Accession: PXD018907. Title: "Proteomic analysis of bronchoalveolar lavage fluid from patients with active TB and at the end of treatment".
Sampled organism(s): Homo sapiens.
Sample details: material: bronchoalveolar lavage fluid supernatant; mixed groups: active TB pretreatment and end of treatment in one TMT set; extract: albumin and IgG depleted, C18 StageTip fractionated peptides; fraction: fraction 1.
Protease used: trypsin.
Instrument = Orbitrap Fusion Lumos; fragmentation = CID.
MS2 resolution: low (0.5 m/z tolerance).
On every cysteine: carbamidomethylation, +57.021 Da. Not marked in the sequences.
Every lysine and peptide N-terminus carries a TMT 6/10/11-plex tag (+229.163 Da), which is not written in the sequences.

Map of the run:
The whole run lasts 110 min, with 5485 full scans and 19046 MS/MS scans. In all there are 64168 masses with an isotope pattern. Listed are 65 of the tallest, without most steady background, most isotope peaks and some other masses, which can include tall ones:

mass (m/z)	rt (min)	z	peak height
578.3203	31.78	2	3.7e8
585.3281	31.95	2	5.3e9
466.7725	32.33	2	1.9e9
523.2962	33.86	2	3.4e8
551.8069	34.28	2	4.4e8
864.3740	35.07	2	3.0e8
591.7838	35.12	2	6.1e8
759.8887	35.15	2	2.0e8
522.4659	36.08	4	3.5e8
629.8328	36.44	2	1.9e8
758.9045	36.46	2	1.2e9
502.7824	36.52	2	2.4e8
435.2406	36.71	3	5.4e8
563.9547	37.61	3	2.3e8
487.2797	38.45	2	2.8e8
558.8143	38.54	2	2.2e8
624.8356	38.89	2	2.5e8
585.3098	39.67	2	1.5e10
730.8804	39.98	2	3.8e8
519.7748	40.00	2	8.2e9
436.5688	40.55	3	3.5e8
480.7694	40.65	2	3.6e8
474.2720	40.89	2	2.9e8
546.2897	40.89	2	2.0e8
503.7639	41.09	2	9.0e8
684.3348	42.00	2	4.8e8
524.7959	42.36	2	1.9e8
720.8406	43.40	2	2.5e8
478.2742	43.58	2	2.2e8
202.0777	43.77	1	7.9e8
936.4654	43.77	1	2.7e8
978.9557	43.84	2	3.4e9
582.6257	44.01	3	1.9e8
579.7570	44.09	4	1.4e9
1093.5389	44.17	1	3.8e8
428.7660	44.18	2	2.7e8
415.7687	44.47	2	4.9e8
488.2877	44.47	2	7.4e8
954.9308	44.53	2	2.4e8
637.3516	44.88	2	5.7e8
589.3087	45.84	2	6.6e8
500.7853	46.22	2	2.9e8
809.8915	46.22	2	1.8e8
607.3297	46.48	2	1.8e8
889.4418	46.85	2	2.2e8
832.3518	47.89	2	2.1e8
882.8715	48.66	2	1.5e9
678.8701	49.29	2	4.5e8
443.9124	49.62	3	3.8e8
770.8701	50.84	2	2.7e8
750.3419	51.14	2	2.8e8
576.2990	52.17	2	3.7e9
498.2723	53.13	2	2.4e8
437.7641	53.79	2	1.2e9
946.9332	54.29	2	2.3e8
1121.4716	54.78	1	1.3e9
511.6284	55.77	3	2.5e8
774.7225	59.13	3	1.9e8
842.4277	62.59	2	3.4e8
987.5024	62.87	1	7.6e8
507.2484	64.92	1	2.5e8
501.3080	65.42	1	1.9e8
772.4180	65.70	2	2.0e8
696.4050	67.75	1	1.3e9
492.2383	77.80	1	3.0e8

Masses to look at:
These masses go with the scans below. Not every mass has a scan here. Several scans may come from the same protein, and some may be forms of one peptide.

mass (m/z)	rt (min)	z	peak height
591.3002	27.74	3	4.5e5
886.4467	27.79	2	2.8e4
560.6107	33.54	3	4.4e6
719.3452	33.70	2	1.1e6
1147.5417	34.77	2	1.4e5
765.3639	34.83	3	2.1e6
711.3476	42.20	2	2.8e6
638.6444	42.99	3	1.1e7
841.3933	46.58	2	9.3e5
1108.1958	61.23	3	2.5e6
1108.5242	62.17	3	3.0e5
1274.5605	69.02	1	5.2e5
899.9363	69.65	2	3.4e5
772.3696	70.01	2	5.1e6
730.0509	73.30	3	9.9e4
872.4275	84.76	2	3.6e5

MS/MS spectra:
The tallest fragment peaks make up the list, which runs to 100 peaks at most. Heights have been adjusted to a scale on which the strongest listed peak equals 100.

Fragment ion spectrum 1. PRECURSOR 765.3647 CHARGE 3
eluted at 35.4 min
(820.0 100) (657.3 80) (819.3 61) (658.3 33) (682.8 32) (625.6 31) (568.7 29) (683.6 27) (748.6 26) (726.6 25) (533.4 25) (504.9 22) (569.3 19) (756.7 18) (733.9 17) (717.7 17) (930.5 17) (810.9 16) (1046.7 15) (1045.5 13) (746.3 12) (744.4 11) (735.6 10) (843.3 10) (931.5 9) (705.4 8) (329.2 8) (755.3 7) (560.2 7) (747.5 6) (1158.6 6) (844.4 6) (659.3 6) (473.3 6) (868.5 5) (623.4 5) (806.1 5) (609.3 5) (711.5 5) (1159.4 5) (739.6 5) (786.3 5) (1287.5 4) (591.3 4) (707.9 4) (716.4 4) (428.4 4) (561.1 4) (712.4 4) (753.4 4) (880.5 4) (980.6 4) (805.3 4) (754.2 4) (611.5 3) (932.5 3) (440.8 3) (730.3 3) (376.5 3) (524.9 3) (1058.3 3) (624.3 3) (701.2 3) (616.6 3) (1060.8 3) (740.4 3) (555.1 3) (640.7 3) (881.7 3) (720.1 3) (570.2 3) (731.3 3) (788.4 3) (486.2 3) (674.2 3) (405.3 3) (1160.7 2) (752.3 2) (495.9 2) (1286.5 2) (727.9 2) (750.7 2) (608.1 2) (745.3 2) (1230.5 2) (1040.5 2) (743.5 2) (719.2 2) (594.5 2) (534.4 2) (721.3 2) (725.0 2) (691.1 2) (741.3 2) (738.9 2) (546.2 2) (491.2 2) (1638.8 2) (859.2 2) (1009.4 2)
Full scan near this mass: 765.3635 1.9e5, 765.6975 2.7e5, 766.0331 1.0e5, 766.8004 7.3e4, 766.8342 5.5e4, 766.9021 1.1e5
Top candidate: QQHEGAQGALDSGEPPQCR
ID confidence: secure
Peak identities:
ion	m/z
b2+	486.2
b7++	504.9
b8++	533.4
y4+	560.2
b9++	568.7
b3+	623.4
b10++	625.6
y5+	657.3
y5+ iso1	658.3
b11++	682.8
y13++	707.9
b12-H2O++ or b12-NH3++	717.7
b12++	726.6
b13-H2O++ or b13-NH3++	746.3
b4+	752.3
y6+	786.3
b14++	819.3
y7+	843.3
y7+ iso1	844.4
b6+	880.5
y8+	930.5
y8+ iso1	931.5
y9+	1045.5
y10+	1158.6
y10+ iso1	1159.4
y12+	1286.5

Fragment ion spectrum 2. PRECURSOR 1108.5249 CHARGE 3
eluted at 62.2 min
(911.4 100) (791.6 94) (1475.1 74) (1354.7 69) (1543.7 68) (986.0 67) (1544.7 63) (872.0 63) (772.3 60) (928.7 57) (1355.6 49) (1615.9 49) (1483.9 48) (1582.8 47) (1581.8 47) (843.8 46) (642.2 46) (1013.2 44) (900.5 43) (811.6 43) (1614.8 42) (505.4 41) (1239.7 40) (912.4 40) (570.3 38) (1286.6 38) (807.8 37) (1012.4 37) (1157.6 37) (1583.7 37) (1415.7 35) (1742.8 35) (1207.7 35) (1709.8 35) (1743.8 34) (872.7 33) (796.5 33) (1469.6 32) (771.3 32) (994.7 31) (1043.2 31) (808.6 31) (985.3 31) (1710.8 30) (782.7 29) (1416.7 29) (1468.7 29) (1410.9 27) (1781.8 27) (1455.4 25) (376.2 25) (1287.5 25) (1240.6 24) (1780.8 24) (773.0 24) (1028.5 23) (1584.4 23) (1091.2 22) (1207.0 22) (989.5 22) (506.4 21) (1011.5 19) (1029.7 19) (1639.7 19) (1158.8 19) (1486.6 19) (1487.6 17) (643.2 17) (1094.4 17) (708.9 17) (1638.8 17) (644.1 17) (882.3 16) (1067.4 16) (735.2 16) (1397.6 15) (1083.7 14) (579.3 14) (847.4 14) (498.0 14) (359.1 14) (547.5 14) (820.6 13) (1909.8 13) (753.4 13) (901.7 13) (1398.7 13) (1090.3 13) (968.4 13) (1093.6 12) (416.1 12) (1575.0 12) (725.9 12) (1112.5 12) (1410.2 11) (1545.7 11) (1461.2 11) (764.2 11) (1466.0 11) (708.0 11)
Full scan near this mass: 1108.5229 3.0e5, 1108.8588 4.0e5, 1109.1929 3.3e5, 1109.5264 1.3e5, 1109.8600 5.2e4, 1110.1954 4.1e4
Top candidate: EGPGPEDTVQDNLGAAGAEEEQEEHQ[+0.9840]K
ID confidence: secure
Peak identities:
ion	m/z
b1+	359.1
y1+	376.2
b2+	416.1
y2+	505.4
b4+	570.3
y7++	579.3
y4-H2O+	753.4
y4+	771.3
y11++	772.3
b13++	791.6
b6+	796.5
y13++ or y21+++	843.8
y14++	872.0
y5+	900.5
y5+ iso1	901.7
b7+	911.4
b7+ iso1	912.4
y15++	928.7
y16++	985.3
y26+++	989.5
b8+	1012.4
y6+	1028.5
y17++	1043.2
b9-H2O+	1093.6
y7+	1157.6
y7+ iso1	1158.8
y20++	1207.0
b10+	1239.7
b10+ iso1	1240.6
y8+	1286.6
y8+ iso1	1287.5
b11+	1354.7
b11+ iso1	1355.6
b25++	1410.2
y9+	1415.7
y9+ iso1	1416.7
b12+	1468.7
b26++	1475.1
y10+	1486.6
y10+ iso1	1487.6
y11+	1543.7
y11+ iso1	1544.7
b13+	1581.8
b13+ iso1	1582.8
y12+	1614.8
y12+ iso1	1615.9
b14+	1638.8
b14+ iso1	1639.7
b15+	1709.8
b15+ iso1	1710.8
y14+	1742.8
y14+ iso1	1743.8
b16+	1780.8
b16+ iso1	1781.8

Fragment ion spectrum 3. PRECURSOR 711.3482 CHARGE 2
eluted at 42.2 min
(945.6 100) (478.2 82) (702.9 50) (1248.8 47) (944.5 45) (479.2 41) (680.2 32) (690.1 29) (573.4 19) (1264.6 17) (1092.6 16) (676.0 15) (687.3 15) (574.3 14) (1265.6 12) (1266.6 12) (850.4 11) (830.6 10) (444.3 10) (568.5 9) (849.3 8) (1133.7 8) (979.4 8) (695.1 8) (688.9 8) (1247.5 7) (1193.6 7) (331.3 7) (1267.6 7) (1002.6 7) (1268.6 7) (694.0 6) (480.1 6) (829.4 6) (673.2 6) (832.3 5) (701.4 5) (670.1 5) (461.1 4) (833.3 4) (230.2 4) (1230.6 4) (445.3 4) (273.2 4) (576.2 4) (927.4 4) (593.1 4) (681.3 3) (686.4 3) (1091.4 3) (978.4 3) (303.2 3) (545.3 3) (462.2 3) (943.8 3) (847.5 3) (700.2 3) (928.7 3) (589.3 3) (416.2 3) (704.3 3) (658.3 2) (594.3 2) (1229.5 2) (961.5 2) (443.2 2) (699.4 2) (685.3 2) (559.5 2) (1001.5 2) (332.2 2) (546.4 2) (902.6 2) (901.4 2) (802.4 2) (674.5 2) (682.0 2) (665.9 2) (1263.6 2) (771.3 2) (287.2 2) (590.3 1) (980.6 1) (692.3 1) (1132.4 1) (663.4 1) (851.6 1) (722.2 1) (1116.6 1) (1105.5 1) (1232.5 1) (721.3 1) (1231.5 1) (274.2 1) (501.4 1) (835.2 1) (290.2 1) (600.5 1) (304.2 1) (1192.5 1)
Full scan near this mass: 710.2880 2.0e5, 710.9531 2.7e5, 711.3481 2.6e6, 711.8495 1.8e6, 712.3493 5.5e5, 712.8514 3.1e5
Top candidate: TLEQQDGMDR
ID confidence: secure
Peak identities:
ion	m/z
y2-NH3+	273.2
y2+	290.2
a1+	303.2
b1+	331.3
b2+	444.3
b2+ iso1	445.3
y4-NH3+	461.1
y4+	478.2
a3+	545.3
b3+	573.4
y5-NH3+	576.2
b4+	701.4
y6-NH3+	704.3
b5+	829.4
y7-NH3+	832.3
y7+	849.3
b6-NH3+	927.4
b6+	944.5
y8-NH3+	961.5
y8+	978.4
b7+	1001.5
y9+	1091.4
b9-H2O+	1229.5
b9-NH3+	1230.6
b9-NH3+ iso1	1231.5
b9+	1247.5

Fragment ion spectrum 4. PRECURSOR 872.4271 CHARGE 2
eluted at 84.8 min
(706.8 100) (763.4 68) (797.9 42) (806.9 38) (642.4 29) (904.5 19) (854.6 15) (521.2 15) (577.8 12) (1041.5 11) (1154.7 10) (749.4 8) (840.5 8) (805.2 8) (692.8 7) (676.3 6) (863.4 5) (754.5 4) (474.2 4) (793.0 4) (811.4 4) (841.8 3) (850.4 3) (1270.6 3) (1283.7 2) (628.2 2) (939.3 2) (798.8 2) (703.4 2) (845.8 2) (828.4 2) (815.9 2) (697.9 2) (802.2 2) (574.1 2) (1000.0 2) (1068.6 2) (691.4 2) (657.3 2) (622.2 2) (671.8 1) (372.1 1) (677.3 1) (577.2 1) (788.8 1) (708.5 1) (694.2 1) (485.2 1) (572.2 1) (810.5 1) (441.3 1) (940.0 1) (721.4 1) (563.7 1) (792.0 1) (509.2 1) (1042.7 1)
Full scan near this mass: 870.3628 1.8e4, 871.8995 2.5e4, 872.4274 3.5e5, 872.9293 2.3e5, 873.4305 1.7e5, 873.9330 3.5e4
Top candidate: EDSDEVHLEELSL
ID confidence: secure
Peak identities:
ion	m/z
b2+	474.2
b7++	521.2
b8++	577.8
b9++	642.4
b4+	676.3
b4+ iso1	677.3
y6+	703.4
b10++	706.8
b11++	763.4
b12-H2O++	797.9
b5+	805.2
b12++	806.9
y7+	840.5
precursor-H2O++	863.4
b6+	904.5
b7+	1041.5
b7+ iso1	1042.7
b8+	1154.7
y11+	1270.6
b9+	1283.7

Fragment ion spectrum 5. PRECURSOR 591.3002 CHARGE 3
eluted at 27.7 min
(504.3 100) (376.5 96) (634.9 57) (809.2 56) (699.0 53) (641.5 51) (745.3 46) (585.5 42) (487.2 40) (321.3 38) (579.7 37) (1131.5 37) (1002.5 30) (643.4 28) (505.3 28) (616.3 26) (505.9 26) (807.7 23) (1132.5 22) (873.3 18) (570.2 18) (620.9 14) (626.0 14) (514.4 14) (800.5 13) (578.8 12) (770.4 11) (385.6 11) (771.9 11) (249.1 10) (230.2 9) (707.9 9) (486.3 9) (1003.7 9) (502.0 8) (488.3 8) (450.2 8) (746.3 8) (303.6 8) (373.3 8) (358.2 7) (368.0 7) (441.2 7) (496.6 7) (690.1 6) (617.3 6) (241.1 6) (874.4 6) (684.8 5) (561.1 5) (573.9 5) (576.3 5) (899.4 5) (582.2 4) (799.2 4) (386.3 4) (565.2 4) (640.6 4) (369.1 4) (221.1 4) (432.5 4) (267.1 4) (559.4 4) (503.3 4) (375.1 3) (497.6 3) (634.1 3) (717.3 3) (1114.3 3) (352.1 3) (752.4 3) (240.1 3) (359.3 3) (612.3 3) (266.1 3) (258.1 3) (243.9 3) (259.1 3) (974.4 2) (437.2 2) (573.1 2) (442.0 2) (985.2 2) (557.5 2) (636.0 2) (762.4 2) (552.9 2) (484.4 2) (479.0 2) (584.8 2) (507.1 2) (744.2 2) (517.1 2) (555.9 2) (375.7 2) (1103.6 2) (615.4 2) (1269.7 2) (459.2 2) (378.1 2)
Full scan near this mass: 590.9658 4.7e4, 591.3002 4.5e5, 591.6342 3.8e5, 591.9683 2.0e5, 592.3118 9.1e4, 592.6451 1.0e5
Top candidate: GAEEEQEEHQK
ID confidence: secure
Peak identities:
ion	m/z
y3++	321.3
b2+	358.2
b5++	373.3
y4++	385.6
b6++	437.2
y5++	450.2
y2-H2O+	486.3
b3+	487.2
b3+ iso1	488.3
b7++	502.0
y2+	504.3
y2+ iso1	505.3
y6++	514.4
y7++	578.8
precursor-H2O+++	585.5
b4+	616.3
b4+ iso1	617.3
b9-H2O++	626.0
b9++	634.9
y3+	641.5
y8++	643.4
b10++	699.0
y9++	707.9
b5+	745.3
b5+ iso1	746.3
y4-H2O+	752.4
y4+	770.4
b6+	873.3
b6+ iso1	874.4
y5+	899.4
b7+	1002.5
b7+ iso1	1003.7
b8+	1131.5
b8+ iso1	1132.5

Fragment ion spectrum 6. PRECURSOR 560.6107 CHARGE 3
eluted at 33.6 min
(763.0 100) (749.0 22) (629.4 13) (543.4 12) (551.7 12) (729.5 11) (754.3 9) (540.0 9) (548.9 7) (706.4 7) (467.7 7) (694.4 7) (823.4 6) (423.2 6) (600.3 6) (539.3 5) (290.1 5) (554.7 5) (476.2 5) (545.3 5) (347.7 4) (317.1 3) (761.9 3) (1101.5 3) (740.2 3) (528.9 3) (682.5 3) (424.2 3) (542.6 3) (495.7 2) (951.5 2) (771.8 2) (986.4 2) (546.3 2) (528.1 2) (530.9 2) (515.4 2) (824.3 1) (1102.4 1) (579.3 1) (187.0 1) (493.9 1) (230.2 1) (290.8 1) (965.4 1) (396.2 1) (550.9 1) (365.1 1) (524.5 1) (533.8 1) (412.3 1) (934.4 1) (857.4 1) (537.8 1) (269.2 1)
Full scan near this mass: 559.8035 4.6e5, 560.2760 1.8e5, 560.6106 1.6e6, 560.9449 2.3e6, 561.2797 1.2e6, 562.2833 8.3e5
Top candidate: SPEGEQEDRPGLH
ID confidence: secure
Peak identities:
ion	m/z
y5++	290.1
b1+	317.1
y6++	347.7
y4+	423.2
y8++	476.2
b3+	543.4
b8++	551.7
precursor-H2O+++	554.7
b4+	600.3
b9++	629.4
y12++	682.5
y6+	694.4
b11++	706.4
b5+	729.5
b12-H2O++ or b12-NH3++	754.3
b12++	763.0
y7+	823.4
y7+ iso1	824.3
b6+	857.4
y8+	951.5
b7+	986.4
b8+	1101.5
b8+ iso1	1102.4

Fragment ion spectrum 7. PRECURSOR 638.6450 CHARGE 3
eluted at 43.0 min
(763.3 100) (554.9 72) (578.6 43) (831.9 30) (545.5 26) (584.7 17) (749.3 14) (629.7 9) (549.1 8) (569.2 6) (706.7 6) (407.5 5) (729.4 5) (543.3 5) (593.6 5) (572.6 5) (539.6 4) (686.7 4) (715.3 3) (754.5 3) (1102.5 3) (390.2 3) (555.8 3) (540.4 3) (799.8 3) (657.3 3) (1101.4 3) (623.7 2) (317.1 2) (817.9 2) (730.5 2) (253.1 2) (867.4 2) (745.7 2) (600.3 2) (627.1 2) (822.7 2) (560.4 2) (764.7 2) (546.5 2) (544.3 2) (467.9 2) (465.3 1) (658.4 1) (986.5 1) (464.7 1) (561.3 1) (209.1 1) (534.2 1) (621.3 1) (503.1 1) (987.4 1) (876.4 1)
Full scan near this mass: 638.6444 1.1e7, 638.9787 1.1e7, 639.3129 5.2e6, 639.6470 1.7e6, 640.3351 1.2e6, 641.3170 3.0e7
Compared with scan 6, the neutral mass is about 234.10 Da heavier. Shared peaks include that scan's b1+, b3+, b5+, b8+, b9++, b11++ and b12++. Moved by the same mass, divided by the ion's charge: scan 6's y4+ to 657.3 (y6+ here), y5++ to 407.5 (y7++ here), y8++ to 593.6 (y10++ here).
Top candidate: SPEGEQEDRPGLHAY
ID confidence: secure
Peak identities:
ion	m/z
b1+	317.1
y3+	390.2
y7++	407.5
b3+	543.3
b3+ iso1	544.3
b13+++	554.9
b14+++	578.6
y10-H2O++ or y10-NH3++	584.7
y10++	593.6
b9++	629.7
y6+	657.3
y6+ iso1	658.4
b11++	706.7
b5+	729.4
b5+ iso1	730.5
b12++	763.3
b8+	1101.4

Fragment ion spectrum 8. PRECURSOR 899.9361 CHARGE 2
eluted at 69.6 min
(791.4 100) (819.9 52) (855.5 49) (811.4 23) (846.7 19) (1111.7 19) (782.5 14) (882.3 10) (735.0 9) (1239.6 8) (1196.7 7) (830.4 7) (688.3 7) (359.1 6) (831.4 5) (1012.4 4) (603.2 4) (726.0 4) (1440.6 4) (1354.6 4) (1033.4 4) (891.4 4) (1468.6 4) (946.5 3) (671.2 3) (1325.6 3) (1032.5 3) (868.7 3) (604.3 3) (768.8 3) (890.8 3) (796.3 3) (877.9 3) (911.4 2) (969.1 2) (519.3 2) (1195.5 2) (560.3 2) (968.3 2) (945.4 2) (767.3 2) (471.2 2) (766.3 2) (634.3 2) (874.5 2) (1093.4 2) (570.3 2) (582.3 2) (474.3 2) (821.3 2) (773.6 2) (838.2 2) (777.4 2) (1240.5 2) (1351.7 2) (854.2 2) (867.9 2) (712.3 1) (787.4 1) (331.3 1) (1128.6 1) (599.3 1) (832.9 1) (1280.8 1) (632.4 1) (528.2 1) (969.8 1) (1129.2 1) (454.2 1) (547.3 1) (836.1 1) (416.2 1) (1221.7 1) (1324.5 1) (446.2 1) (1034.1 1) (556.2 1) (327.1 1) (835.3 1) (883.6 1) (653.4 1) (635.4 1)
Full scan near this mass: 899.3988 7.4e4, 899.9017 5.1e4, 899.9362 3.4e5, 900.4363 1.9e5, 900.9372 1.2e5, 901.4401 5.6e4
Compared with scan 2, this peptide measures about 1524.70 Da lighter. The peaks in common include that scan's b1+, b6+, b7+, b8+, b10+, b11+ and b12+.
Top candidate: EGPGPEDTVQDNLGAA
ID confidence: probable
Peak identities:
ion	m/z
b1+	359.1
y6+	560.3
y7-NH3+	671.2
y7+	688.3
b6+	796.3
b7+	911.4
b8+	1012.4
b9+	1111.7
b10+	1239.6
b10+ iso1	1240.5
b11+	1354.6
b12+	1468.6

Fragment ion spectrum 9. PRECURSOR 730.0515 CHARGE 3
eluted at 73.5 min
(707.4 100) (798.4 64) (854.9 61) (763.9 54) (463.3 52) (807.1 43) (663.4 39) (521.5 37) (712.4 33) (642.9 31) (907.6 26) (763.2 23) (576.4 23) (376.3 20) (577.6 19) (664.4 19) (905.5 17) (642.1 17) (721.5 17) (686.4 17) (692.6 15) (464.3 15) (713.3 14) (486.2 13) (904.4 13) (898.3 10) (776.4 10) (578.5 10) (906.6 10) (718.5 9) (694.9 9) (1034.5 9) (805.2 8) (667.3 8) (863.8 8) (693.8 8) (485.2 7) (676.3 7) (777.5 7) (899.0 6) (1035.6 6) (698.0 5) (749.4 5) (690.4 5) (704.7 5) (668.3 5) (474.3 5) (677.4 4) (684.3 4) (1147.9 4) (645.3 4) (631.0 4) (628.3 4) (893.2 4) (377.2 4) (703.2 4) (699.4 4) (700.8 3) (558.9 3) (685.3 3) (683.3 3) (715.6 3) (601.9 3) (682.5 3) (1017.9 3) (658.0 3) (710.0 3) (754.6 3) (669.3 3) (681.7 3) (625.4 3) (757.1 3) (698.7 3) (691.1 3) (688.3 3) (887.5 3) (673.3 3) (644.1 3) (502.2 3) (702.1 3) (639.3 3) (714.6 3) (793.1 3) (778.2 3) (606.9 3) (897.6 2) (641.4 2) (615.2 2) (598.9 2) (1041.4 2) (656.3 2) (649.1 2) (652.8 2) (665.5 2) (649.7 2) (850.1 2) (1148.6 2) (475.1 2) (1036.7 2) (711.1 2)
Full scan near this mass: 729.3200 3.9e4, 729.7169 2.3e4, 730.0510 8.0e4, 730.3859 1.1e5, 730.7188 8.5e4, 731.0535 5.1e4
Against scan 4, the neutral mass is about 444.29 Da heavier. Shared peaks include that scan's b2+, b4+, b6+, b7+, b7++, b9++, b11++ and b12++.
Top candidate: EDSDEVHLEELSLSK
ID confidence: secure
Peak identities:
ion	m/z
y1+	376.3
y1+ iso1	377.2
y2+	463.3
y2+ iso1	464.3
b2+	474.3
b7++	521.5
y3+	576.4
b9++	642.1
y9++	642.9
y4+	663.4
y4+ iso1	664.4
b4+	676.3
y10++	692.6
b11++	763.2
y5+	776.4
y5+ iso1	777.5
b12++	807.1
y6-H2O+	887.5
b6+	904.4
y6+	905.5
y6+ iso1	906.6
y7+	1034.5
y7+ iso1	1035.6
b7+	1041.4

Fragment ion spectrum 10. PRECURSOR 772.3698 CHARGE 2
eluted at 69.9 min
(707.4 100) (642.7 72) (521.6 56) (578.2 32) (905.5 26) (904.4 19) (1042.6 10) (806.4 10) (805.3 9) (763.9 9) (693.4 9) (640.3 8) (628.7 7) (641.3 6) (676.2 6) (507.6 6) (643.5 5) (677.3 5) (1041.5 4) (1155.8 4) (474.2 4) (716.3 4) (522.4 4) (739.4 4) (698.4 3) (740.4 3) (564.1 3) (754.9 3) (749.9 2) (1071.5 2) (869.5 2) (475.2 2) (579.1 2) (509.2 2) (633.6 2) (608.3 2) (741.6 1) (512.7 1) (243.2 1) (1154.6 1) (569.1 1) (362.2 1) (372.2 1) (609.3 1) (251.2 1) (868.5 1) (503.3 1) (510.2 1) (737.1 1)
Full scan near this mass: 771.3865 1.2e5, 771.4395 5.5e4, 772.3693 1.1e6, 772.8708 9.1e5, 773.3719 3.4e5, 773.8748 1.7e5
Compared with scan 4, this peptide measures about 200.11 Da lighter. The peaks in common include scan 4's b4+, b5+, b6+, b7+, b7++, b8+, b8++ and b9++. Moved by the same mass: scan 4's y6+ to 503.3 (y4+ here), y7+ to 640.3 (y5+ here).
Top candidate: EDSDEVHLEEL
ID confidence: secure
Peak identities:
ion	m/z
b2+	474.2
y4+	503.3
b7++	521.6
b8++	578.2
y5+	640.3
b9++	642.7
b4+	676.2
y6+	739.4
b5+	805.3
b6+	904.4
b7+	1041.5
b8+	1154.6

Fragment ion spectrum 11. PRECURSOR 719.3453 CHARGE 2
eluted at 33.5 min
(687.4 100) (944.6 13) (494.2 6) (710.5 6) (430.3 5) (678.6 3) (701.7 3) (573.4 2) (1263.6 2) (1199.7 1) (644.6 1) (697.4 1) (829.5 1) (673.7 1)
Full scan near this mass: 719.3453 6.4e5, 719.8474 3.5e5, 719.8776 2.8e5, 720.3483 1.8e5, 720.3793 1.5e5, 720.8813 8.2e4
Relative to scan 3, the neutral mass is about 15.99 Da heavier. Recurring here: scan 3's b3+, b5+ and b6+. Moved by the same mass: that scan's b9+ to 1263.6, y4+ to 494.2.
Top candidate: TLEQQDGM[+15.9949]DR
ID confidence: secure
Peak identities:
ion	m/z
y4+	494.2
b3+	573.4
precursor-H2O++	710.5
b5+	829.5
b6+	944.6
b9+	1263.6

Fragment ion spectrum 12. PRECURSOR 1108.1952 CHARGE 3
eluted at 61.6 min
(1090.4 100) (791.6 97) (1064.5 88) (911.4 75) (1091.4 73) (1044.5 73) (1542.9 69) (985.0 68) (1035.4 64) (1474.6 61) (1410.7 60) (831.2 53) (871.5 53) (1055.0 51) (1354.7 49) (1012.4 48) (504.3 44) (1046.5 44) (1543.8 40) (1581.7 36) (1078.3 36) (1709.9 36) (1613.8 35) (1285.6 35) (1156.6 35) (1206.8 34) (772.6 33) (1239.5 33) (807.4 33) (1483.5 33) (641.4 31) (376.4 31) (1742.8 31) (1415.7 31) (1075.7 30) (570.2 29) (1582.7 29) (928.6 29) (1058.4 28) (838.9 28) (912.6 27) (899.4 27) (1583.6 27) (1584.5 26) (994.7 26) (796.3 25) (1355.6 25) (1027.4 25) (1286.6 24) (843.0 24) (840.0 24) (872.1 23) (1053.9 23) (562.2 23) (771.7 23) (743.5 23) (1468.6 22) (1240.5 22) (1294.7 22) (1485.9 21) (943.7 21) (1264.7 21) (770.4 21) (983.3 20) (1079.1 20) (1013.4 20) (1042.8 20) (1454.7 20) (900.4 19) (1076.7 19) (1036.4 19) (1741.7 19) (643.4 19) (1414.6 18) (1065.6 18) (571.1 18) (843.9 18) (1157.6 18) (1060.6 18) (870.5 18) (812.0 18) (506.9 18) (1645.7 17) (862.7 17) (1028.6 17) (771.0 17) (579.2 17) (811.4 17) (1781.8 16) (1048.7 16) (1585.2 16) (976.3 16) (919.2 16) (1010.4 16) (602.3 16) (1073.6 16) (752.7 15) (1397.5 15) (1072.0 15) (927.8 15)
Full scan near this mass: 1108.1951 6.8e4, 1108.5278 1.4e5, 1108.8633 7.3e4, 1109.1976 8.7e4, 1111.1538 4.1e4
Relative to scan 2, the neutral mass is about 0.99 Da lighter. Shared peaks include scan 2's b12+, b13+, b13++, b15+, y1+, y16++, y17++ and y20++.
Top candidate: EGPGPEDTVQDNLGAAGAEEEQEEHQK
ID confidence: secure
Peak identities:
ion	m/z
y1+	376.4
y2+	504.3
b4+	570.2
y3+	641.4
y8++	643.4
y10++	743.5
y4+	770.4
b13++	791.6
b6+	796.3
y12++	807.4
y13++	843.0
y14++	871.5
y5+	899.4
y5+ iso1	900.4
b7+	911.4
b7+ iso1	912.6
y16++	985.0
b19-H2O++ or y6-NH3+	1010.4
b8+	1012.4
b8+ iso1	1013.4
y6+	1027.4
y6+ iso1	1028.6
y17++	1042.8
y7+	1156.6
y7+ iso1	1157.6
y20++	1206.8
b10+	1239.5
b10+ iso1	1240.5
y8+	1285.6
y8+ iso1	1286.6
b11+	1354.7
b11+ iso1	1355.6
y9+	1414.6
b12+	1468.6
b26++	1474.6
y11+	1542.9
y11+ iso1	1543.8
b13+	1581.7
b13+ iso1	1582.7
y12+	1613.8
b15+	1709.9
y14+	1741.7

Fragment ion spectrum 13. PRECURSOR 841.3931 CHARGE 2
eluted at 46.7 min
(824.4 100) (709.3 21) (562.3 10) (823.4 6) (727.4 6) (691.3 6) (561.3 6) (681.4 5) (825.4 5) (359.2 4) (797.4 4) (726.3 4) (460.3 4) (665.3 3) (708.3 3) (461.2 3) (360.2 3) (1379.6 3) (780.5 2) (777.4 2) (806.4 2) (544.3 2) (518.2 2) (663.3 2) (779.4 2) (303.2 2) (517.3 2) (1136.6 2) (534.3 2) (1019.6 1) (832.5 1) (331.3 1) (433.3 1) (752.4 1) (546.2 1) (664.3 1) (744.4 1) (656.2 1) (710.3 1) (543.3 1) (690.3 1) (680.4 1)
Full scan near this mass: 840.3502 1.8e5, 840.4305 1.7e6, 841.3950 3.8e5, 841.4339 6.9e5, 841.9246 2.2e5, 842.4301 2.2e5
Top candidate: CATTPNFDQDQR
ID confidence: favoured
Peak identities:
ion	m/z
b3-H2O+	544.3
y4+	546.2
b3+	562.3
b10+	1379.6

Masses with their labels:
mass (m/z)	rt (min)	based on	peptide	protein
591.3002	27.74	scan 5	GAEEEQEEHQK	LSP1
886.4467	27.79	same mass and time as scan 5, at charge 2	GAEEEQEEHQK	LSP1
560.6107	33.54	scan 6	SPEGEQEDRPGLH	LSP1
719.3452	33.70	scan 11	TLEQQDGM[+15.9949]DR	ITGB2
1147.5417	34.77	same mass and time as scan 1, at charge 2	QQHEGAQGALDSGEPPQCR	LSP1
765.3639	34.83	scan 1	QQHEGAQGALDSGEPPQCR	LSP1
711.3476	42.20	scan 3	TLEQQDGMDR	ITGB2
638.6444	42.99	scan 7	SPEGEQEDRPGLHAY	LSP1
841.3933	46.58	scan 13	CATTPNFDQDQR (uncertain)	F12, if the peptide is right
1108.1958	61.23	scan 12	EGPGPEDTVQDNLGAAGAEEEQEEHQK	LSP1
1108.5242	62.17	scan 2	EGPGPEDTVQDNLGAAGAEEEQEEHQ[+0.9840]K	LSP1
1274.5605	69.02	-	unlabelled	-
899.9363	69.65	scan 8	EGPGPEDTVQDNLGAA	LSP1
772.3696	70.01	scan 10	EDSDEVHLEEL	LSP1
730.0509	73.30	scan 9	EDSDEVHLEELSLSK	LSP1
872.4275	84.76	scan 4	EDSDEVHLEELSL	LSP1

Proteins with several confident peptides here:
- Scans 1, 2, 4, 5, 6, 7, 8, 9, 10 and 12: 9 peptides of Lymphocyte-specific protein 1 (LSP1, P33241). These scans cover residues 92-125 and 128-169 of its 339 residues.